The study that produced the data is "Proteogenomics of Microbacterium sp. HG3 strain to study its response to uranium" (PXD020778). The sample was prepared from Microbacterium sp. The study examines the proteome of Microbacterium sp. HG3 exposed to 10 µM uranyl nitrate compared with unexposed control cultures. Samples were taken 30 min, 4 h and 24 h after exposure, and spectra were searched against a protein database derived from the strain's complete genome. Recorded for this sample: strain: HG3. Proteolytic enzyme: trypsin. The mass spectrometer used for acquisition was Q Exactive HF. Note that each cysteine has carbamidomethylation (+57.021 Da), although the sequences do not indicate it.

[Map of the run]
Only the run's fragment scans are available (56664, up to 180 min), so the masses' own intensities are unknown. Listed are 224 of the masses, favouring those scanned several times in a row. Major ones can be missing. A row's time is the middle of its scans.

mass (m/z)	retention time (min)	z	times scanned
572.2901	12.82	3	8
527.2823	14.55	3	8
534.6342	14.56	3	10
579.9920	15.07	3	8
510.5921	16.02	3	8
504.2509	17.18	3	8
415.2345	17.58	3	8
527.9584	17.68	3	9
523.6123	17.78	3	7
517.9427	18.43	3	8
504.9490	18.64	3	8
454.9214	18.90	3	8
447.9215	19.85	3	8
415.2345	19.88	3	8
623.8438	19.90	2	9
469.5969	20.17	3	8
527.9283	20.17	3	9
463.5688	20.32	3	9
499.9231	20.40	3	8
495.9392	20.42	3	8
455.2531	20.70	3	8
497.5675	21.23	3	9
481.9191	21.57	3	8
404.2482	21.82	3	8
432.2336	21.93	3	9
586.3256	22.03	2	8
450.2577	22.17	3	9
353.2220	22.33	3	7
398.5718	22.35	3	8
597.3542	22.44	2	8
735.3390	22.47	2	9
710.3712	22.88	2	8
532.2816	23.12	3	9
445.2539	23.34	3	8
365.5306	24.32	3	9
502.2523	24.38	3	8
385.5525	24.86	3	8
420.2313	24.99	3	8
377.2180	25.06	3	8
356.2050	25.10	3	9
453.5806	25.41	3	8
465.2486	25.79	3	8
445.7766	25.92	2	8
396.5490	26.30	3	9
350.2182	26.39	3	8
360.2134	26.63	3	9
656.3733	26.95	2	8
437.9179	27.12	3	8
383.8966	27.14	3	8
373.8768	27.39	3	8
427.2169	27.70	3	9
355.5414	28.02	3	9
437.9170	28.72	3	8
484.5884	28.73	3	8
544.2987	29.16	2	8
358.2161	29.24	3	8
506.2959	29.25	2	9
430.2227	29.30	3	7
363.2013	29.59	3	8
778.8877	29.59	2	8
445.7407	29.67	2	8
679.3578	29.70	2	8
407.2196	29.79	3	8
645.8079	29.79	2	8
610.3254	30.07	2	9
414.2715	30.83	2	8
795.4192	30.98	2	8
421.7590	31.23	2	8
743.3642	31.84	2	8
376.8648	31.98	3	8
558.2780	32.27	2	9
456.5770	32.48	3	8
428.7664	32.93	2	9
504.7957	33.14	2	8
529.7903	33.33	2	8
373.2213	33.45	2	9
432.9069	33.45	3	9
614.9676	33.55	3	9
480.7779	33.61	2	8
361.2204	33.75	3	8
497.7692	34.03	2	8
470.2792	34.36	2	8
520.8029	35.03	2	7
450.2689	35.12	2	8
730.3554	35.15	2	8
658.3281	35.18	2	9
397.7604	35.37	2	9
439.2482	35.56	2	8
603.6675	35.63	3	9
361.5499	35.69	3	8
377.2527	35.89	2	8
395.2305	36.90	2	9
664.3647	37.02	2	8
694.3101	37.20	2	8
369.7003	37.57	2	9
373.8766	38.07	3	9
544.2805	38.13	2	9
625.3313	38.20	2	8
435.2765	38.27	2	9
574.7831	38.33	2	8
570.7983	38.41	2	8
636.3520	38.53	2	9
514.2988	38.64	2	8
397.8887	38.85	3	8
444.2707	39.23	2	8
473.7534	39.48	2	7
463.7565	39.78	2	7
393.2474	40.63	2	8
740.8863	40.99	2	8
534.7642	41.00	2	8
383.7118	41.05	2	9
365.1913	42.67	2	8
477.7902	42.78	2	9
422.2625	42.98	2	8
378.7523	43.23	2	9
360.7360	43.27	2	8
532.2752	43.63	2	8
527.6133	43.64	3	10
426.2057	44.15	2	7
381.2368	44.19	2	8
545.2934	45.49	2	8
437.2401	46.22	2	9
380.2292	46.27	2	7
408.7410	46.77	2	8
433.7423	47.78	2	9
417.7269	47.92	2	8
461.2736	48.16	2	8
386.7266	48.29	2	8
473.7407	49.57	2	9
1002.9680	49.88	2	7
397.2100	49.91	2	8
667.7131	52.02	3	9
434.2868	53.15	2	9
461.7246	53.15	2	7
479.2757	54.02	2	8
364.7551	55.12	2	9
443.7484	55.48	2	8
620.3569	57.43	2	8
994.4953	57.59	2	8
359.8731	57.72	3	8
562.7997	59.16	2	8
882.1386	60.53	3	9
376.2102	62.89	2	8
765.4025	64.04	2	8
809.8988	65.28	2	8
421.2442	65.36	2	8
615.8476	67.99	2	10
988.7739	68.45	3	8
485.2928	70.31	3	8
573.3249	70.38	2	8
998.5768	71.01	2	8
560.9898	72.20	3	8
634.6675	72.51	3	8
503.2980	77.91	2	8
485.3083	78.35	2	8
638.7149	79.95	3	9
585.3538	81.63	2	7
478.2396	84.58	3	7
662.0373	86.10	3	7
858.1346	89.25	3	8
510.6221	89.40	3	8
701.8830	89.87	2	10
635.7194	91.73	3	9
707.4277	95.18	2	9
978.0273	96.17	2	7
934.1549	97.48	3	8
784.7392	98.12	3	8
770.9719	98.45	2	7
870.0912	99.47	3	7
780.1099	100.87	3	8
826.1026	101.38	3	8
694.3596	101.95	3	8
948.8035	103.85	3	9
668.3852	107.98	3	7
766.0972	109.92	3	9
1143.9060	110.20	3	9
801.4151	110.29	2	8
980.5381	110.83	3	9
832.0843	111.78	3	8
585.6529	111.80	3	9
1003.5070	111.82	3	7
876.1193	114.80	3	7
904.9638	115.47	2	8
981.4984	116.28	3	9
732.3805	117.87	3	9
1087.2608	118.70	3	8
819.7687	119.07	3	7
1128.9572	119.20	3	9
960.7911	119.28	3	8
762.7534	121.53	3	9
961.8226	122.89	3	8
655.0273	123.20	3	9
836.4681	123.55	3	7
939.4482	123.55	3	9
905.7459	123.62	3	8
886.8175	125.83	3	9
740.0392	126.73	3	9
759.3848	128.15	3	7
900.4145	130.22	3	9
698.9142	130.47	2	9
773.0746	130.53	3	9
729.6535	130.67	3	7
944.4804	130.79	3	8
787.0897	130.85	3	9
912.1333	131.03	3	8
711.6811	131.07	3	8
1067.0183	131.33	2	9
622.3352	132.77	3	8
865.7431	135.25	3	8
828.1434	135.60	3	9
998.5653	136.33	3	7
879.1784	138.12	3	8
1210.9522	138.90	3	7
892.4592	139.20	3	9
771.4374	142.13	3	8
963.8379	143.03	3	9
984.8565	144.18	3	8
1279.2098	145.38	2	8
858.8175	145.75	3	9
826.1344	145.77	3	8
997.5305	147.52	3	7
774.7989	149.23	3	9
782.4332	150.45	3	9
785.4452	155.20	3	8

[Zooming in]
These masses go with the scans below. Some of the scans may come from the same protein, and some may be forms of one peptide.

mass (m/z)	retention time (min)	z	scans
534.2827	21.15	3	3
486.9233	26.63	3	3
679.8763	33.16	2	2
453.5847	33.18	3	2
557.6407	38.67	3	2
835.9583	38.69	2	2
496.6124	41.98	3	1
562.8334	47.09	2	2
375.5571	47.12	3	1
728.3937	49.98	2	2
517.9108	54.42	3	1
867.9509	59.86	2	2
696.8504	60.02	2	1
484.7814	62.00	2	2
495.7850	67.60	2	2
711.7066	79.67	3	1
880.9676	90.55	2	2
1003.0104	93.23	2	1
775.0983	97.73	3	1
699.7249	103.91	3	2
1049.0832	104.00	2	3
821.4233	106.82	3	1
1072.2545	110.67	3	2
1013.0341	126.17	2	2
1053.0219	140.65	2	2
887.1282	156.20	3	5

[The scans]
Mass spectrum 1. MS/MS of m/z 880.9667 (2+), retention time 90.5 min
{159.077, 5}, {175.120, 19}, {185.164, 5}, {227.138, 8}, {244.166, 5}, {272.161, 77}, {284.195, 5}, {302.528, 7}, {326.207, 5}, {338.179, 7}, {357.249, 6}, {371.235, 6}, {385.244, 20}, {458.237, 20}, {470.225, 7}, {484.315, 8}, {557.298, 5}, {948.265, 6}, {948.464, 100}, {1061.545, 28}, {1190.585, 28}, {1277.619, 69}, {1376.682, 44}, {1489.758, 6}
Leading candidate: TGIIVSELPYMVGPER (confidence 0.99)
Ion assignments: 175.120 is y(1) +R | 458.237 is y(4) +GPE | 557.298 is y(5) +V | 948.464 is y(8) +PYM | 1061.545 is y(9) +L | 1190.585 is y(10) +E | 1277.619 is y(11) +S | 1376.682 is y(12) +V | 1489.758 is y(13) +I | 159.077 is b(2) +TG | 272.161 is b(3) +I | 385.244 is b(4) +I | 484.315 is b(5) +V | 244.166 is a(3) | 357.249 is a(4) | 284.195 is GII internal

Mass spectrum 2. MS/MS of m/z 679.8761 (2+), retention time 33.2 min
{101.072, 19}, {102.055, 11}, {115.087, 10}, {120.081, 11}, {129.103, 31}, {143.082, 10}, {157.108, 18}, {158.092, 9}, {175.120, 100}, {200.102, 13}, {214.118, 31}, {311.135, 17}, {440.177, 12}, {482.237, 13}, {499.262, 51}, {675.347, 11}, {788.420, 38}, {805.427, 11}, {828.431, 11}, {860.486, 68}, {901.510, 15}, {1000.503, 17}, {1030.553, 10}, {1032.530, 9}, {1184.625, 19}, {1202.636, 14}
Leading candidate: RGIGDVTETAIAR (confidence 0.99)
Ion assignments: 175.120 is y(1) +R | 860.486 is y(8) | 1032.530 is y(10) +GD | 1202.636 is y(12) +GI | 499.262 is b(5) | 1000.503 is b(10) | 1184.625 is b(12) +IA | 157.108 is y(1)-H2O | 158.092 is y(1)-NH3 | 482.237 is b(5)-NH3 | 102.055 is imm(E)

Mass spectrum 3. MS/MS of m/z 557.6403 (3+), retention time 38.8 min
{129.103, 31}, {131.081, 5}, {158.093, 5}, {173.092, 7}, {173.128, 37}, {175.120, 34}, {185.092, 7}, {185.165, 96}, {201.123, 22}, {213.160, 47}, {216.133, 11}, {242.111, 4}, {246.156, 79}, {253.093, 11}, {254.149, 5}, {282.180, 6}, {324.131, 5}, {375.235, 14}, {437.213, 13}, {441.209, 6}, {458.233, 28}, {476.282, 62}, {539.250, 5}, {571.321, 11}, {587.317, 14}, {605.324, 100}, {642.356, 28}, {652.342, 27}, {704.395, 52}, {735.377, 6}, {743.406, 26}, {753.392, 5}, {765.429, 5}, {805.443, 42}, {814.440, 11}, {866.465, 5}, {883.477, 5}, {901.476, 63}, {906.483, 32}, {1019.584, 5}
Leading candidate: SKHDAILTTVETTVR (confidence 0.99)
Ion assignments: 175.120 is y(1) +R | 375.235 is y(3) +TV | 476.282 is y(4) +T | 605.324 is y(5) +E | 704.395 is y(6) +V | 805.443 is y(7) +T | 906.483 is y(8) +T | 1019.584 is y(9) +L | 216.133 is b(2) +SK | 539.250 is b(5) +HDA | 652.342 is b(6) +I | 765.429 is b(7) +L | 866.465 is b(8) +T | 158.093 is y(1)-NH3 | 587.317 is y(5)-H2O | 173.128 is TV-CO internal | 201.123 is TV internal | 253.093 is HD internal | 324.131 is HDA internal | 437.213 is HDAI internal
Apparently also in the isolation window: VLSATALPDAR/2 at m/z 557.32, with 213.160 is b(2) | 246.156 is y(2) | 458.233 is y(4) | 571.321 is y(5) | 642.356 is y(6) | 743.406 is y(7) | 814.440 is y(8) | 901.476 is y(9)

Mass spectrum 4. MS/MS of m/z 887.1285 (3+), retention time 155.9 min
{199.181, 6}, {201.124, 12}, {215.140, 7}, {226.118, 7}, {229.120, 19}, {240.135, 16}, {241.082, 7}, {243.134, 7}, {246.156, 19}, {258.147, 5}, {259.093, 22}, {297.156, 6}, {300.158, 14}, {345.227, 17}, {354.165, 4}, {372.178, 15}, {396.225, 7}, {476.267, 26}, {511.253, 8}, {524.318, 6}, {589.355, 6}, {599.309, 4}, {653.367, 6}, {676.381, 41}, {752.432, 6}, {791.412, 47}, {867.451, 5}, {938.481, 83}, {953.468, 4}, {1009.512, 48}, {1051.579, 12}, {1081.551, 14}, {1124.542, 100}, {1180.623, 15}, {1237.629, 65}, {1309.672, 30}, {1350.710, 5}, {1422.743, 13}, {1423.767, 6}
Leading candidate: VEKPQAVDALEEIIDAFDSIMVAR (confidence 0.99)
Ion assignments: 246.156 is y(2) +AR | 345.227 is y(3) +V | 476.267 is y(4) +M | 589.355 is y(5) +I | 676.381 is y(6) +S | 791.412 is y(7) +D | 1009.512 is y(9) +AF | 1124.542 is y(10) +D | 1237.629 is y(11) +I | 1350.710 is y(12) +I | 229.120 is b(2) +VE | 653.367 is b(6) | 752.432 is b(7) +V | 867.451 is b(8) +D | 938.481 is b(9) +A | 1051.579 is b(10) +L | 1180.623 is b(11) +E | 1309.672 is b(12) +E | 1422.743 is b(13) +I | 201.124 is a(2) | 215.140 is LE-CO internal | 226.118 is PQ internal | 240.135 is EK-H2O internal | 241.082 is EE-H2O internal | 243.134 is LE internal | 258.147 is EK internal | 259.093 is EE internal | 297.156 is PQA internal | 300.158 is DAL internal | 354.165 is LEE-H2O internal | 372.178 is LEE internal | 396.225 is PQAV internal | 511.253 is PQAVD internal

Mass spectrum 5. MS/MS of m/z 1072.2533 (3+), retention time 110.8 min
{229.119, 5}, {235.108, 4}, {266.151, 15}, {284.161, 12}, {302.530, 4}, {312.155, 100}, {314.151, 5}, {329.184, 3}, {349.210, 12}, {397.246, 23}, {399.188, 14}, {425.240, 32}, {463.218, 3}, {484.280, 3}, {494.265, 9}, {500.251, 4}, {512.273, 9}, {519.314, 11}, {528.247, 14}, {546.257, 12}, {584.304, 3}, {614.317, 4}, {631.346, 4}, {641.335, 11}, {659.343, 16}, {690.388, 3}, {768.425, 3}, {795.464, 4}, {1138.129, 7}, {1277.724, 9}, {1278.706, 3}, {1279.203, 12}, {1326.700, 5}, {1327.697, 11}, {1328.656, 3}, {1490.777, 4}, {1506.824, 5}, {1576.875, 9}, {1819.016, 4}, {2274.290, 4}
Leading candidate: FSPVDLPSVPATSVQLAAGTPLRDYLGITTK (confidence 0.60)
Ion assignments: 349.210 is y(3) +TTK | 519.314 is y(5) +GI | 795.464 is y(7) +YL | 1576.875 is y(15) | 1278.706 is y(25) 2+ | 235.108 is b(2) +FS | 546.257 is b(5) +PVD | 659.343 is b(6) +L | 314.151 is b(3)-H2O | 528.247 is b(5)-H2O | 641.335 is b(6)-H2O | 631.346 is a(6) | 266.151 is SPV-H2O internal | 284.161 is SPV internal | 312.155 is PVD internal | 397.246 is LPSV internal | 399.188 is SPVD internal | 425.240 is PVDL internal | 584.304 is PATSVQ internal

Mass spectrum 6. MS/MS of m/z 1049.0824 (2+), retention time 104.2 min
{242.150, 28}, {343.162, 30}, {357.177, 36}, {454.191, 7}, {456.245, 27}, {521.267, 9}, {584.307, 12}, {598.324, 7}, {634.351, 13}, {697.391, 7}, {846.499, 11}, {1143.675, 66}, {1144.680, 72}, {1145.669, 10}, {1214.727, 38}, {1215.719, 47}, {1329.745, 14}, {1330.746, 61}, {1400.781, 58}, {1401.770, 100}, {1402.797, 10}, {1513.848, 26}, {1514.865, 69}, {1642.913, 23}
Leading candidate: GAVDLQIADAPTVLVLSTTGR (confidence 0.99)
Ion assignments: 521.267 is y(5) | 634.351 is y(6) +L | 846.499 is y(8) +LV | 1143.675 is y(11) +PTV | 1214.727 is y(12) +A | 1329.745 is y(13) +D | 1400.781 is y(14) +A | 1513.848 is y(15) +I | 343.162 is b(4) | 456.245 is b(5) +L | 584.307 is b(6) +Q | 697.391 is b(7) +I | 357.177 is DLQ internal | 1144.680 is y(11) M+1

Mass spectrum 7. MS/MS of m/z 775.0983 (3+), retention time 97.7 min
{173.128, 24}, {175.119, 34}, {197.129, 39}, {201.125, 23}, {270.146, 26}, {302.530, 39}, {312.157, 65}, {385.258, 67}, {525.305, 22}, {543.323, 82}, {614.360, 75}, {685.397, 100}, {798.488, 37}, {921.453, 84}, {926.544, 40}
Leading candidate: FSPVDLPSVPATSVQLAAGTPLR (confidence 0.90)
Ion assignments: 175.119 is y(1) +R | 385.258 is y(3) +PL | 543.323 is y(5) +GT | 614.360 is y(6) +A | 685.397 is y(7) +A | 798.488 is y(8) +L | 926.544 is y(9) +Q | 525.305 is y(5)-H2O | 197.129 is PV internal | 270.146 is PAT internal | 312.157 is PVD internal

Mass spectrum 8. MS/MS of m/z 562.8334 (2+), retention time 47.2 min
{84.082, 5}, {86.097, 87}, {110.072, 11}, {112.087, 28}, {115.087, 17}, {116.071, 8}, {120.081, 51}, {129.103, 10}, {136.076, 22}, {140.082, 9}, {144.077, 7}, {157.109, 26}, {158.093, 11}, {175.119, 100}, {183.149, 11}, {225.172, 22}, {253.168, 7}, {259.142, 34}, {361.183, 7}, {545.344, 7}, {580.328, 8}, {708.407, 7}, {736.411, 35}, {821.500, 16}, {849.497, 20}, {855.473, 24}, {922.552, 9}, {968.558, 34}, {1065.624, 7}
Leading candidate: RLFYVGITR (confidence 0.99)
Ion assignments: 175.119 is y(1) +R | 545.344 is y(5) | 708.407 is y(6) +Y | 855.473 is y(7) +F | 968.558 is y(8) +L | 580.328 is b(4) | 736.411 is b(6) +VG | 849.497 is b(7) +I | 157.109 is y(1)-H2O | 158.093 is y(1)-NH3 | 259.142 is y(2)-NH3 | 253.168 is b(2)-NH3 | 821.500 is a(7) | 86.097 is imm(L/I) | 112.087 is imm(R-NH3) | 120.081 is imm(F) | 136.076 is imm(Y)

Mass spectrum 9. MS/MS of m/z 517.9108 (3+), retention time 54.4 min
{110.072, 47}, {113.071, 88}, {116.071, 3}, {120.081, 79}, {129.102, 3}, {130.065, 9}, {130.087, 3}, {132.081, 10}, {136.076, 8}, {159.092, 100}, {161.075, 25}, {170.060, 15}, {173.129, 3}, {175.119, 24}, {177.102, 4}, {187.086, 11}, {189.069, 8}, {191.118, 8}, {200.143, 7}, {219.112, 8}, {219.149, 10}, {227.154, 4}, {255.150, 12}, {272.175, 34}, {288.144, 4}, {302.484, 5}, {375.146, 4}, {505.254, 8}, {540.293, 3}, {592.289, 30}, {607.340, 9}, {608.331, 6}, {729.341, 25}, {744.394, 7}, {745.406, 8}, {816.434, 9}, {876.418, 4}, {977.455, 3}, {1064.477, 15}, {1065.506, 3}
Leading candidate: GMWISTFHSACVR (confidence 0.99)
Ion assignments: 175.119 is y(1) +R | 505.254 is y(4) +ACV | 592.289 is y(5) +S | 729.341 is y(6) +H | 876.418 is y(7) +F | 977.455 is y(8) +T | 1064.477 is y(9) +S | 189.069 is b(2) +GM | 375.146 is b(3) +W | 161.075 is a(2) | 110.072 is imm(H) | 120.081 is imm(F) | 159.092 is imm(W)

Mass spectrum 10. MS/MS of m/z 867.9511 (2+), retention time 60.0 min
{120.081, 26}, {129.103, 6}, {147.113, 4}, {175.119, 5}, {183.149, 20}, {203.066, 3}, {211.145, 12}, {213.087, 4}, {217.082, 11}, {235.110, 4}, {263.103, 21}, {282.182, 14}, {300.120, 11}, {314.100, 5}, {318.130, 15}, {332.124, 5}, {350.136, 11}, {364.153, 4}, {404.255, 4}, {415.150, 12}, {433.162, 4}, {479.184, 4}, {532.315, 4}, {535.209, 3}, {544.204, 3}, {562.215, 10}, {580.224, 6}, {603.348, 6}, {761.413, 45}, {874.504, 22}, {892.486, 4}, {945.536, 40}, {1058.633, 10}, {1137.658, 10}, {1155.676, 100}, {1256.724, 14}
Leading candidate: FDSETPIALGTAQGTVK (confidence 0.99)
Ion assignments: 147.113 is y(1) +K | 404.255 is y(4) +GTV | 532.315 is y(5) +Q | 603.348 is y(6) +A | 761.413 is y(8) +GT | 874.504 is y(9) +L | 945.536 is y(10) +A | 1058.633 is y(11) +I | 1155.676 is y(12) +P | 1256.724 is y(13) +T | 263.103 is b(2) +FD | 350.136 is b(3) +S | 479.184 is b(4) +E | 580.224 is b(5) +T | 129.103 is y(1)-H2O | 1137.658 is y(12)-H2O | 332.124 is b(3)-H2O | 562.215 is b(5)-H2O | 235.110 is a(2) | 183.149 is PI-CO internal | 203.066 is DS internal | 211.145 is PI internal | 217.082 is SE internal | 282.182 is PIA internal | 300.120 is SET-H2O internal | 318.130 is SET internal | 120.081 is imm(F)

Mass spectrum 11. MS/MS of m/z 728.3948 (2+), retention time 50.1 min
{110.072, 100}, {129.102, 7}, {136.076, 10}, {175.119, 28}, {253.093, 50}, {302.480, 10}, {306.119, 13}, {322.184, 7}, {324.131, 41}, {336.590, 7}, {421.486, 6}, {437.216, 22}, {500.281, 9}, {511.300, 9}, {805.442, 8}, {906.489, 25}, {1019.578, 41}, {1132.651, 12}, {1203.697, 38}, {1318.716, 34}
Against scan 3, the neutral mass is about 215.12 Da lighter. The peaks in common include scan 3's y(1), y(7), y(8) and y(9). Shifted by that mass: that scan's b(5) to 324.131 (b(3) here), b(6) to 437.216 (b(4) here).
Leading candidate: HDAILTTVETTVR (confidence 0.99)
Ion assignments: 175.119 is y(1) +R | 805.442 is y(7) | 906.489 is y(8) +T | 1019.578 is y(9) +L | 1132.651 is y(10) +I | 1203.697 is y(11) +A | 1318.716 is y(12) +D | 253.093 is b(2) +HD | 324.131 is b(3) +A | 437.216 is b(4) +I | 306.119 is b(3)-H2O | 110.072 is imm(H)

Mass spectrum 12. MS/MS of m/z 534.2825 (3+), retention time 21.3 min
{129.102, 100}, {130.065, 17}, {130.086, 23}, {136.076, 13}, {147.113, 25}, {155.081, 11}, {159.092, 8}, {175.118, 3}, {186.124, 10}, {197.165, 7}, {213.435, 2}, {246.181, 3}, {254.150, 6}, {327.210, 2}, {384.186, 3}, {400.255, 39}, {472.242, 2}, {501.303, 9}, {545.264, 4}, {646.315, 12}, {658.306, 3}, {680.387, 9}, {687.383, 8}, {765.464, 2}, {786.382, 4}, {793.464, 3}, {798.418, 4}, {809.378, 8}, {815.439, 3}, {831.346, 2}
Leading candidate: KLDDEGKQWTPGVK (confidence 0.90); or KLDEDGKQWTPGVK (confidence 0.10)
Another sequence also explains some of the peaks.
Ion assignments for the leading candidate: 147.113 is y(1) +K | 246.181 is y(2) +V | 400.255 is y(4) +PG | 501.303 is y(5) +T | 687.383 is y(6) +W | 815.439 is y(7) +Q | 472.242 is b(4) | 658.306 is b(6) +EG | 129.102 is y(1)-H2O | 130.086 is y(1)-NH3 | 798.418 is y(7)-NH3 | 254.150 is PGV internal | 159.092 is imm(W)
Apparently also in the isolation window: IGRPQQLYTGSPER/3 at m/z 534.62, with 175.118 is y(1) | 545.264 is y(5) | 646.315 is y(6) | 680.387 is b(6) | 793.464 is b(7) | 809.378 is y(7)

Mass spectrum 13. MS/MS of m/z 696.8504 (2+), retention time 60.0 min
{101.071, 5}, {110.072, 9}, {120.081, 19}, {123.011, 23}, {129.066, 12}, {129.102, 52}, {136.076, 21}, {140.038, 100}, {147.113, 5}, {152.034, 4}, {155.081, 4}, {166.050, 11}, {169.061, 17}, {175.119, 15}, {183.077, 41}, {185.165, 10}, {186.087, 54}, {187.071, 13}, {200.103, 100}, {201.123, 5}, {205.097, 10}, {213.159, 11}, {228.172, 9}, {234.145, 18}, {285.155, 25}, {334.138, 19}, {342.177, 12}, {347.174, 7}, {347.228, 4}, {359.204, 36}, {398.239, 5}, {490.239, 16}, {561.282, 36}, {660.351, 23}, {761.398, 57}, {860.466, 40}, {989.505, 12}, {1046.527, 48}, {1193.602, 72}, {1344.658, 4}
Leading candidate: AQFGEVTVAMPSR (confidence 0.99)
Ion assignments: 175.119 is y(1) +R | 359.204 is y(3) +PS | 490.239 is y(4) +M | 561.282 is y(5) +A | 660.351 is y(6) +V | 761.398 is y(7) +T | 860.466 is y(8) +V | 989.505 is y(9) +E | 1046.527 is y(10) +G | 1193.602 is y(11) +F | 200.103 is b(2) +AQ | 347.174 is b(3) +F | 342.177 is y(3)-NH3 | 183.077 is b(2)-NH3 | 169.061 is GE-H2O internal | 187.071 is GE internal | 201.123 is VT internal | 205.097 is FG internal | 334.138 is FGE internal | 101.071 is imm(Q) | 120.081 is imm(F)

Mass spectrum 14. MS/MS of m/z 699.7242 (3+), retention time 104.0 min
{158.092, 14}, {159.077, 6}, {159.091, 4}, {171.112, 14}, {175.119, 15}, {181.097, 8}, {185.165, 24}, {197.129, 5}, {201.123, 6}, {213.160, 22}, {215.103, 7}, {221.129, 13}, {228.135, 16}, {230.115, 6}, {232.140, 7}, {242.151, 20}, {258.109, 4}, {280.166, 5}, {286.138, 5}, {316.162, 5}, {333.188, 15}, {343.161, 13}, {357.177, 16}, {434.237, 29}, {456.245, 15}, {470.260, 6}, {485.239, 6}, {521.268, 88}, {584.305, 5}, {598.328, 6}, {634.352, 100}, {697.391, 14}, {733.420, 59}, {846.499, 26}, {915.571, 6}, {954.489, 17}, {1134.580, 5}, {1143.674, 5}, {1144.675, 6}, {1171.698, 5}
The same neutral mass as scan 6, at another charge and at about the same time. Shared peaks include that scan's b(4), b(5), b(6), b(7), y(5), y(6), y(8) and y(11).
Leading candidate: GAVDLQIADAPTVLVLSTTGR (confidence 0.99)
Ion assignments: 175.119 is y(1) +R | 232.140 is y(2) +G | 333.188 is y(3) +T | 434.237 is y(4) +T | 521.268 is y(5) +S | 634.352 is y(6) +L | 733.420 is y(7) +V | 846.499 is y(8) +L | 1143.674 is y(11) +PTV | 228.135 is b(3) +GAV | 343.161 is b(4) +D | 456.245 is b(5) +L | 584.305 is b(6) +Q | 697.391 is b(7) +I | 954.489 is b(10) +ADA | 158.092 is y(1)-NH3 | 316.162 is y(3)-NH3 | 1134.580 is b(12)-H2O | 159.077 is TG internal | 171.112 is AV internal | 185.165 is VL-CO internal | 201.123 is TV internal | 213.160 is VL internal | 215.103 is VD internal | 242.151 is LQ internal | 258.109 is ADA internal | 286.138 is AVD internal | 357.177 is DLQ internal | 470.260 is DLQI internal | 1144.675 is y(11) M+1

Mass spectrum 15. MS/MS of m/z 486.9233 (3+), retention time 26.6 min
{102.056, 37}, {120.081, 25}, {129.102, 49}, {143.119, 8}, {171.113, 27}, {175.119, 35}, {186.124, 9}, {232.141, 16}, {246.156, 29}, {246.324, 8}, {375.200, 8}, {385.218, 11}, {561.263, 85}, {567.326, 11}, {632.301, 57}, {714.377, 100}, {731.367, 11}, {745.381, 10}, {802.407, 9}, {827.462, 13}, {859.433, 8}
Leading candidate: RVEVTEIAGEEAR (confidence 0.99)
Ion assignments: 175.119 is y(1) +R | 246.156 is y(2) +A | 375.200 is y(3) +E | 561.263 is y(5) +GE | 632.301 is y(6) +A | 745.381 is y(7) +I | 385.218 is b(3) +RVE | 714.377 is b(6) +VTE | 827.462 is b(7) +I | 567.326 is b(5)-H2O | 102.056 is imm(E)

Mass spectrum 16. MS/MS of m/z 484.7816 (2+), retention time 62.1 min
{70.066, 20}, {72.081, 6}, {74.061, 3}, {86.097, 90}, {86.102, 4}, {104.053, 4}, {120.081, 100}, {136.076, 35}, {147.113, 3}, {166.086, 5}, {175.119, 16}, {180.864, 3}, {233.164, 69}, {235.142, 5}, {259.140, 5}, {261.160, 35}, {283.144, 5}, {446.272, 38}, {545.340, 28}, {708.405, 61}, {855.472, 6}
Compared with scan 8, the neutral mass is about 156.10 Da lighter. Recurring here: scan 8's y(1), y(5), y(6) and y(7).
Leading candidate: LFYVGITR (confidence 0.99)
Ion assignments: 175.119 is y(1) +R | 446.272 is y(4) +GIT | 545.340 is y(5) +V | 708.405 is y(6) +Y | 855.472 is y(7) +F | 261.160 is b(2) +LF | 259.140 is y(2)-NH3 | 233.164 is a(2) | 72.081 is imm(V) | 74.061 is imm(T) | 86.097 is imm(L/I) | 120.081 is imm(F) | 136.076 is imm(Y)

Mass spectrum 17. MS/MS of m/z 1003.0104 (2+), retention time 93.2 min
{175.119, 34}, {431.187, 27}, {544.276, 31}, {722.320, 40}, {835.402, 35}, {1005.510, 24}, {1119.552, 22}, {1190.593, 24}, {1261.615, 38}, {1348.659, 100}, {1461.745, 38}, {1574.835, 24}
Leading candidate: STQNILSAANAVIGNNFDR (confidence 0.99)
Ion assignments: 175.119 is y(1) +R | 722.320 is y(6) | 835.402 is y(7) +I | 1005.510 is y(9) +AV | 1119.552 is y(10) +N | 1190.593 is y(11) +A | 1261.615 is y(12) +A | 1348.659 is y(13) +S | 1461.745 is y(14) +L | 1574.835 is y(15) +I | 431.187 is b(4) | 544.276 is b(5) +I

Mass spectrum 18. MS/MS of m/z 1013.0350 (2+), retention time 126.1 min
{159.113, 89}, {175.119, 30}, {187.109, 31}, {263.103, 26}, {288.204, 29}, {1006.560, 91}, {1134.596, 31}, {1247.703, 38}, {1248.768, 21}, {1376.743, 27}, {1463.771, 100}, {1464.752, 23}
Leading candidate: SVFDLSELQAEYILELR (confidence 0.99)
Ion assignments: 175.119 is y(1) +R | 288.204 is y(2) +L | 1006.560 is y(8) | 1247.703 is y(10) +LQ | 1376.743 is y(11) +E | 1463.771 is y(12) +S | 187.109 is b(2) +SV | 159.113 is a(2) | 263.103 is FD internal

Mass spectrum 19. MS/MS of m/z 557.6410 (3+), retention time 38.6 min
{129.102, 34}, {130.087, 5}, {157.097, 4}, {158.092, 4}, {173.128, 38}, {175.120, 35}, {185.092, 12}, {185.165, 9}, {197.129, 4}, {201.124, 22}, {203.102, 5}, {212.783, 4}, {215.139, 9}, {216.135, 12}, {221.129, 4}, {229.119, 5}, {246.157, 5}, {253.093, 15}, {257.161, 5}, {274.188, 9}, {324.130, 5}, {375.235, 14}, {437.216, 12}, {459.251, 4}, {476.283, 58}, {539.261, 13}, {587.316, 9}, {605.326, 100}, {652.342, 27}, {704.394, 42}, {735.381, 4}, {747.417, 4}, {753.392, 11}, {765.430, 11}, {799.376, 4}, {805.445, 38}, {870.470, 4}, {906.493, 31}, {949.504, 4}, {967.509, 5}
The same precursor as scan 3 and at about the same time. Recurring here: scan 3's b(7), y(1), y(3), y(4), y(5), y(6), y(7) and y(8).
Leading candidate: SKHDAILTTVETTVR (confidence 0.95)
Ion assignments: 175.120 is y(1) +R | 274.188 is y(2) +V | 375.235 is y(3) +T | 476.283 is y(4) +T | 605.326 is y(5) +E | 704.394 is y(6) +V | 805.445 is y(7) +T | 906.493 is y(8) +T | 216.135 is b(2) +SK | 539.261 is b(5) +HDA | 652.342 is b(6) +I | 765.430 is b(7) +L | 967.509 is b(9) +TT | 158.092 is y(1)-NH3 | 257.161 is y(2)-NH3 | 459.251 is y(4)-NH3 | 587.316 is y(5)-H2O | 747.417 is b(7)-H2O | 949.504 is b(9)-H2O | 173.128 is TV-CO internal | 185.092 is TT-H2O internal | 197.129 is LT-H2O internal | 201.124 is TV internal | 203.102 is TT internal | 215.139 is LT internal | 229.119 is VE internal | 253.093 is HD internal | 324.130 is HDA internal | 437.216 is HDAI internal

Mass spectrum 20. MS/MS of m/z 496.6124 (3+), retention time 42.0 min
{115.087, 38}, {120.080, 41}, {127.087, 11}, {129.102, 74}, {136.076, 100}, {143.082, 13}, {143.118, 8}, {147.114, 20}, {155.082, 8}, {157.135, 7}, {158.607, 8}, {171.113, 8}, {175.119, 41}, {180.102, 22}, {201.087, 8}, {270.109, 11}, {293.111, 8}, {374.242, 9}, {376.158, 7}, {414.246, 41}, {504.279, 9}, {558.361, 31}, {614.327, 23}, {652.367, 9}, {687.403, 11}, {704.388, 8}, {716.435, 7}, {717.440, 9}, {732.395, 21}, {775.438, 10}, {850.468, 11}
Leading candidate: KIAIDYAVAEPAAR (confidence 0.90)
Ion assignments: 175.119 is y(1) +R | 414.246 is y(4) +PAA | 614.327 is y(6) +AE | 775.438 is b(7) | 136.076 is imm(Y)

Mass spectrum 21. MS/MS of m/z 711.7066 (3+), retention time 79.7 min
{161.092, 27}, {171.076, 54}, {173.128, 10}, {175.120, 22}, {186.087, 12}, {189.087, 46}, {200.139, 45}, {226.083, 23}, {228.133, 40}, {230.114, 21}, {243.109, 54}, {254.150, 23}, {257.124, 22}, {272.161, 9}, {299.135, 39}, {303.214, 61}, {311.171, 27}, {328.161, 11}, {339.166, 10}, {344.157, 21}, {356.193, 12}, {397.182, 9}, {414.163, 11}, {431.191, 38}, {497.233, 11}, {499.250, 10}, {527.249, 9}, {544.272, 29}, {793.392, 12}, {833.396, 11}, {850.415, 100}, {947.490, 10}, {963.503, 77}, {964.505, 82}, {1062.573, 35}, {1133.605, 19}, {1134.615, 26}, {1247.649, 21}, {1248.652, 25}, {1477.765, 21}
Against scan 17, the neutral mass is about 128.09 Da heavier. The peaks in common include scan 17's b(4) and b(5). Moved by the same mass: scan 17's y(1) to 303.214 (y(2) here), y(6) to 850.415 (y(7) here), y(7) to 963.503 (y(8) here), y(9) to 1133.605 (y(10) here), y(10) to 1247.649 (y(11) here).
Leading candidate: STQNILSAANAVIGNNFDRK (confidence 0.99)
Ion assignments: 303.214 is y(2) +RK | 793.392 is y(6) | 850.415 is y(7) +G | 963.503 is y(8) +I | 1062.573 is y(9) +V | 1133.605 is y(10) +A | 1247.649 is y(11) +N | 189.087 is b(2) +ST | 431.191 is b(4) +QN | 544.272 is b(5) +I | 833.396 is y(7)-NH3 | 964.505 is y(18)-NH3 2+ | 171.076 is b(2)-H2O | 299.135 is b(3)-H2O | 414.163 is b(4)-NH3 | 527.249 is b(5)-NH3 | 161.092 is a(2) | 186.087 is AN internal | 200.139 is NI-CO internal | 228.133 is NI internal | 230.114 is TQ internal | 243.109 is QN internal | 254.150 is LSA-H2O internal | 257.124 is AAN internal | 272.161 is LSA internal | 328.161 is AANA internal | 344.157 is TQN internal | 356.193 is QNI internal | 1134.615 is y(10) M+1 | 1248.652 is y(11) M+1

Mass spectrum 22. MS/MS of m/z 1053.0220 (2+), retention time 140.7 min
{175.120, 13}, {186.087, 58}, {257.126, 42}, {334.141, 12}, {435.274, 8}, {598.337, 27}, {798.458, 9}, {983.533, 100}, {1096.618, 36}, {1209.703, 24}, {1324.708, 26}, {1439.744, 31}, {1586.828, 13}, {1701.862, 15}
Leading candidate: ANAFDFDDLIGQTVYLFR (confidence 0.99)
Ion assignments: 175.120 is y(1) +R | 435.274 is y(3) +LF | 598.337 is y(4) +Y | 798.458 is y(6) +TV | 983.533 is y(8) +GQ | 1096.618 is y(9) +I | 1209.703 is y(10) +L | 1324.708 is y(11) +D | 1439.744 is y(12) +D | 1586.828 is y(13) +F | 1701.862 is y(14) +D | 186.087 is b(2) +AN | 257.126 is b(3) +A | 334.141 is AFD internal

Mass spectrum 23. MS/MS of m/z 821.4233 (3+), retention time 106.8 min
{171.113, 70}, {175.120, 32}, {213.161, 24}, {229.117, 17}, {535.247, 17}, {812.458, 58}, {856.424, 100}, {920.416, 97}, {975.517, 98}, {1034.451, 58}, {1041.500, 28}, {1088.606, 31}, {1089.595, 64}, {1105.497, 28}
Leading candidate: AEIKDALAYLVAVANPADEM[+15.9949]SVR (confidence 0.90)
Ion assignments: 175.120 is y(1) +R | 920.416 is y(8) | 1034.451 is y(9) +N | 1105.497 is y(10) +A | 812.458 is b(8) | 975.517 is b(9) +Y | 1088.606 is b(10) +L | 856.424 is y(8)-CH4SO | 1041.500 is y(10)-CH4SO | 171.113 is VA internal | 213.161 is LV internal

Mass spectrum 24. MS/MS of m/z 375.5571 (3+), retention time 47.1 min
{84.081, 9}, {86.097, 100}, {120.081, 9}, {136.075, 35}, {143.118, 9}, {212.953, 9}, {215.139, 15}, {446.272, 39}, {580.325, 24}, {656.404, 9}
Leading candidate: RLFYVGITR (confidence 0.90)
Ion assignments: 446.272 is y(4) | 580.325 is b(4) | 215.139 is IT internal | 86.097 is imm(L/I) | 120.081 is imm(F) | 136.075 is imm(Y)

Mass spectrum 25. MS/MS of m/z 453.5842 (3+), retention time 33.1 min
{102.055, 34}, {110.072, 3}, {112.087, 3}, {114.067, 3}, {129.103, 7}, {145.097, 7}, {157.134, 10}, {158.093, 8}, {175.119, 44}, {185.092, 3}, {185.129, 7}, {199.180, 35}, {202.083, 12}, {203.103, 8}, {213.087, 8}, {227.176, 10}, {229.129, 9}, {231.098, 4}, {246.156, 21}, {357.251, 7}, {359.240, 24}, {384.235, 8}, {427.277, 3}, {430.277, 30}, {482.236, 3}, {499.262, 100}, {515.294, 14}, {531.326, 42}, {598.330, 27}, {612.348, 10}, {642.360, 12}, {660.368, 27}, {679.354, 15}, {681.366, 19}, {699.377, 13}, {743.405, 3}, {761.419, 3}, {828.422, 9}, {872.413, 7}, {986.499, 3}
Leading candidate: RGIGDVTETAIAR (confidence 0.99)
Ion assignments: 175.119 is y(1) +R | 246.156 is y(2) +A | 359.240 is y(3) +I | 430.277 is y(4) +A | 531.326 is y(5) +T | 660.368 is y(6) +E | 761.419 is y(7) +T | 384.235 is b(4) | 499.262 is b(5) +D | 598.330 is b(6) +V | 699.377 is b(7) +T | 828.422 is b(8) +E | 158.093 is y(1)-NH3 | 229.129 is y(2)-NH3 | 642.360 is y(6)-H2O | 743.405 is y(7)-H2O | 482.236 is b(5)-NH3 | 681.366 is b(7)-H2O | 157.134 is AI-CO internal | 185.129 is AI internal | 203.103 is TE-CO internal | 213.087 is TE-H2O internal | 231.098 is TE internal | 102.055 is imm(E) | 112.087 is imm(R-NH3)

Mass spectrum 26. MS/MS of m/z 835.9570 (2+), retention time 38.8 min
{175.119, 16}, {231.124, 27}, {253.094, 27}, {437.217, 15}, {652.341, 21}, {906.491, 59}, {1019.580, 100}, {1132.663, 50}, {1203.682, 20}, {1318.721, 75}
The same neutral mass as scan 3, in a different charge state and at about the same time. The peaks in common include that scan's b(6), y(1), y(8) and y(9).
Leading candidate: SKHDAILTTVETTVR (confidence 0.90)
Ion assignments: 175.119 is y(1) +R | 906.491 is y(8) | 1019.580 is y(9) +L | 1132.663 is y(10) +I | 1203.682 is y(11) +A | 1318.721 is y(12) +D | 652.341 is b(6) | 253.094 is HD internal | 437.217 is HDAI internal

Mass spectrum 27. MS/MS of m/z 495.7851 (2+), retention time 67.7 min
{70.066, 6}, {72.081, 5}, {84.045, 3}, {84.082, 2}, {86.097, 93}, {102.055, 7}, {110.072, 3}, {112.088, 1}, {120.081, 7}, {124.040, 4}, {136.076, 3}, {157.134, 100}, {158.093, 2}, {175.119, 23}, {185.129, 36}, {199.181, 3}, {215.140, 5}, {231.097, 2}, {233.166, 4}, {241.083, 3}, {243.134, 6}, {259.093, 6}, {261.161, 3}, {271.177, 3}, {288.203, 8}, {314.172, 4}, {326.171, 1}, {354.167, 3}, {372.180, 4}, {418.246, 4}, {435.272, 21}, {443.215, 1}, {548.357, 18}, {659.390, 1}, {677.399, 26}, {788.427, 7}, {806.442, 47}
Leading candidate: ALEEIFIR (confidence 0.99)
Ion assignments: 175.119 is y(1) +R | 288.203 is y(2) +I | 435.272 is y(3) +F | 548.357 is y(4) +I | 677.399 is y(5) +E | 806.442 is y(6) +E | 185.129 is b(2) +AL | 314.172 is b(3) +E | 443.215 is b(4) +E | 158.093 is y(1)-NH3 | 271.177 is y(2)-NH3 | 418.246 is y(3)-NH3 | 659.390 is y(5)-H2O | 788.427 is y(6)-H2O | 157.134 is a(2) | 215.140 is LE-CO internal | 231.097 is EE-CO internal | 233.166 is IF-CO internal | 241.083 is EE-H2O internal | 243.134 is LE internal | 259.093 is EE internal | 261.161 is IF internal | 354.167 is LEE-H2O internal | 372.180 is LEE internal | 84.045 is imm(E-H2O) | 86.097 is imm(L/I) | 102.055 is imm(E) | 112.088 is imm(R-NH3) | 120.081 is imm(F)

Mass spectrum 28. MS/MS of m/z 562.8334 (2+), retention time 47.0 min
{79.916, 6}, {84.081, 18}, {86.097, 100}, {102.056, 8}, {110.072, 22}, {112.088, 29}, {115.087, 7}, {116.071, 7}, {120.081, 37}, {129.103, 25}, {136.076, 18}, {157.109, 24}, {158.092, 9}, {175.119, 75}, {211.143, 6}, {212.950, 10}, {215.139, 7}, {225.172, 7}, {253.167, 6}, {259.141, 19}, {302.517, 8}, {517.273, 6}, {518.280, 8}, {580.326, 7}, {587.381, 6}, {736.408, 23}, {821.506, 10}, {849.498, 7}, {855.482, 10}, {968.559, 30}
The same precursor as scan 8 and at about the same time. Shared peaks include that scan's b(4), b(6), b(7), y(1), y(7) and y(8).
Leading candidate: RLFYVGITR (confidence 0.99)
Ion assignments: 175.119 is y(1) +R | 855.482 is y(7) | 968.559 is y(8) +L | 580.326 is b(4) | 736.408 is b(6) +VG | 849.498 is b(7) +I | 157.109 is y(1)-H2O | 158.092 is y(1)-NH3 | 259.141 is y(2)-NH3 | 253.167 is b(2)-NH3 | 821.506 is a(7) | 215.139 is IT internal | 86.097 is imm(L/I) | 112.088 is imm(R-NH3) | 120.081 is imm(F) | 136.076 is imm(Y)

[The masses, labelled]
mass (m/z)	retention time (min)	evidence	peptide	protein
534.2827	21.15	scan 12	KLDDEGKQWTPGVK	-
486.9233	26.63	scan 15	RVEVTEIAGEEAR	metN
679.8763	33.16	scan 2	RGIGDVTETAIAR	DNA 3'-5' helicase (A0AAJ5VD16)
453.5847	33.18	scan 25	RGIGDVTETAIAR	DNA 3'-5' helicase (A0AAJ5VD16)
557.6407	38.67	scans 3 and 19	SKHDAILTTVETTVR	DNA topoisomerase (ATP-hydrolyzing) (A0AAD3ZZX7)
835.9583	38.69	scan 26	SKHDAILTTVETTVR	DNA topoisomerase (ATP-hydrolyzing) (A0AAD3ZZX7)
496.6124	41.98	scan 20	KIAIDYAVAEPAAR	Sugar phosphate nucleotidyltransferase (A0ACD4B9V6)
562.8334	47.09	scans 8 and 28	RLFYVGITR	DNA 3'-5' helicase (A0AAJ5VD16)
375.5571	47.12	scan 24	RLFYVGITR	DNA 3'-5' helicase (A0AAJ5VD16)
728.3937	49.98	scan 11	HDAILTTVETTVR	DNA topoisomerase (ATP-hydrolyzing) (A0AAD3ZZX7)
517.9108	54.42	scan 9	GMWISTFHSACVR	DNA 3'-5' helicase (A0AAJ5VD16)
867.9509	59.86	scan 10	FDSETPIALGTAQGTVK	DNA topoisomerase (ATP-hydrolyzing) (A0AAD3ZZX7)
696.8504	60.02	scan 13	AQFGEVTVAMPSR	DNA 3'-5' helicase (A0AAJ5VD16)
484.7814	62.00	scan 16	LFYVGITR	DNA 3'-5' helicase (A0AAJ5VD16)
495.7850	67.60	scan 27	ALEEIFIR	DNA 3'-5' helicase (A0AAJ5VD16)
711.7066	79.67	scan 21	STQNILSAANAVIGNNFDRK	DNA 3'-5' helicase (A0AAJ5VD16)
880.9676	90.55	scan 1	TGIIVSELPYMVGPER	DNA topoisomerase (ATP-hydrolyzing) (A0AAD3ZZX7)
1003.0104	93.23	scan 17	STQNILSAANAVIGNNFDR	DNA 3'-5' helicase (A0AAJ5VD16)
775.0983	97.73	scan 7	FSPVDLPSVPATSVQLAAGTPLR	DNA topoisomerase (ATP-hydrolyzing) (A0AAD3ZZX7)
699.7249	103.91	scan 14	GAVDLQIADAPTVLVLSTTGR	DNA topoisomerase (ATP-hydrolyzing) (A0AAD3ZZX7)
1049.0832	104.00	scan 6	GAVDLQIADAPTVLVLSTTGR	DNA topoisomerase (ATP-hydrolyzing) (A0AAD3ZZX7)
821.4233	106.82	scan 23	AEIKDALAYLVAVANPADEM[+15.9949]SVR	DNA 3'-5' helicase (A0AAJ5VD16)
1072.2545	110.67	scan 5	FSPVDLPSVPATSVQLAAGTPLRDYLGITTK (uncertain)	DNA topoisomerase (ATP-hydrolyzing) (A0AAD3ZZX7), if the peptide is right
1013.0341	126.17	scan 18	SVFDLSELQAEYILELR	DNA topoisomerase (ATP-hydrolyzing) (A0AAD3ZZX7)
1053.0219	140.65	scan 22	ANAFDFDDLIGQTVYLFR	DNA 3'-5' helicase (A0AAJ5VD16)
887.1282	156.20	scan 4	VEKPQAVDALEEIIDAFDSIMVAR	-

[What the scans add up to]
- Scans 1, 3, 6, 7, 10, 11, 14, 18, 19 and 26: 7 peptides of DNA topoisomerase (ATP-hydrolyzing) (F6W70_08890, A0AAD3ZZX7, Microbacterium maritypicum). These scans cover residues 261-276, 417-433, 505-525, 544-558, 573-595 and 613-629 of its 813 residues. Scan 5 may belong here too.
- Scans 2, 8, 9, 13, 16, 17, 21, 22, 23, 24, 25, 27 and 28: 10 peptides of DNA 3'-5' helicase (PWF71_04700, A0AAJ5VD16, Microbacterium maritypicum). These scans cover residues 103-115, 206-223, 340-359, 417-424, 441-463, 471-483, 656-664 and 678-690 of its 824 residues.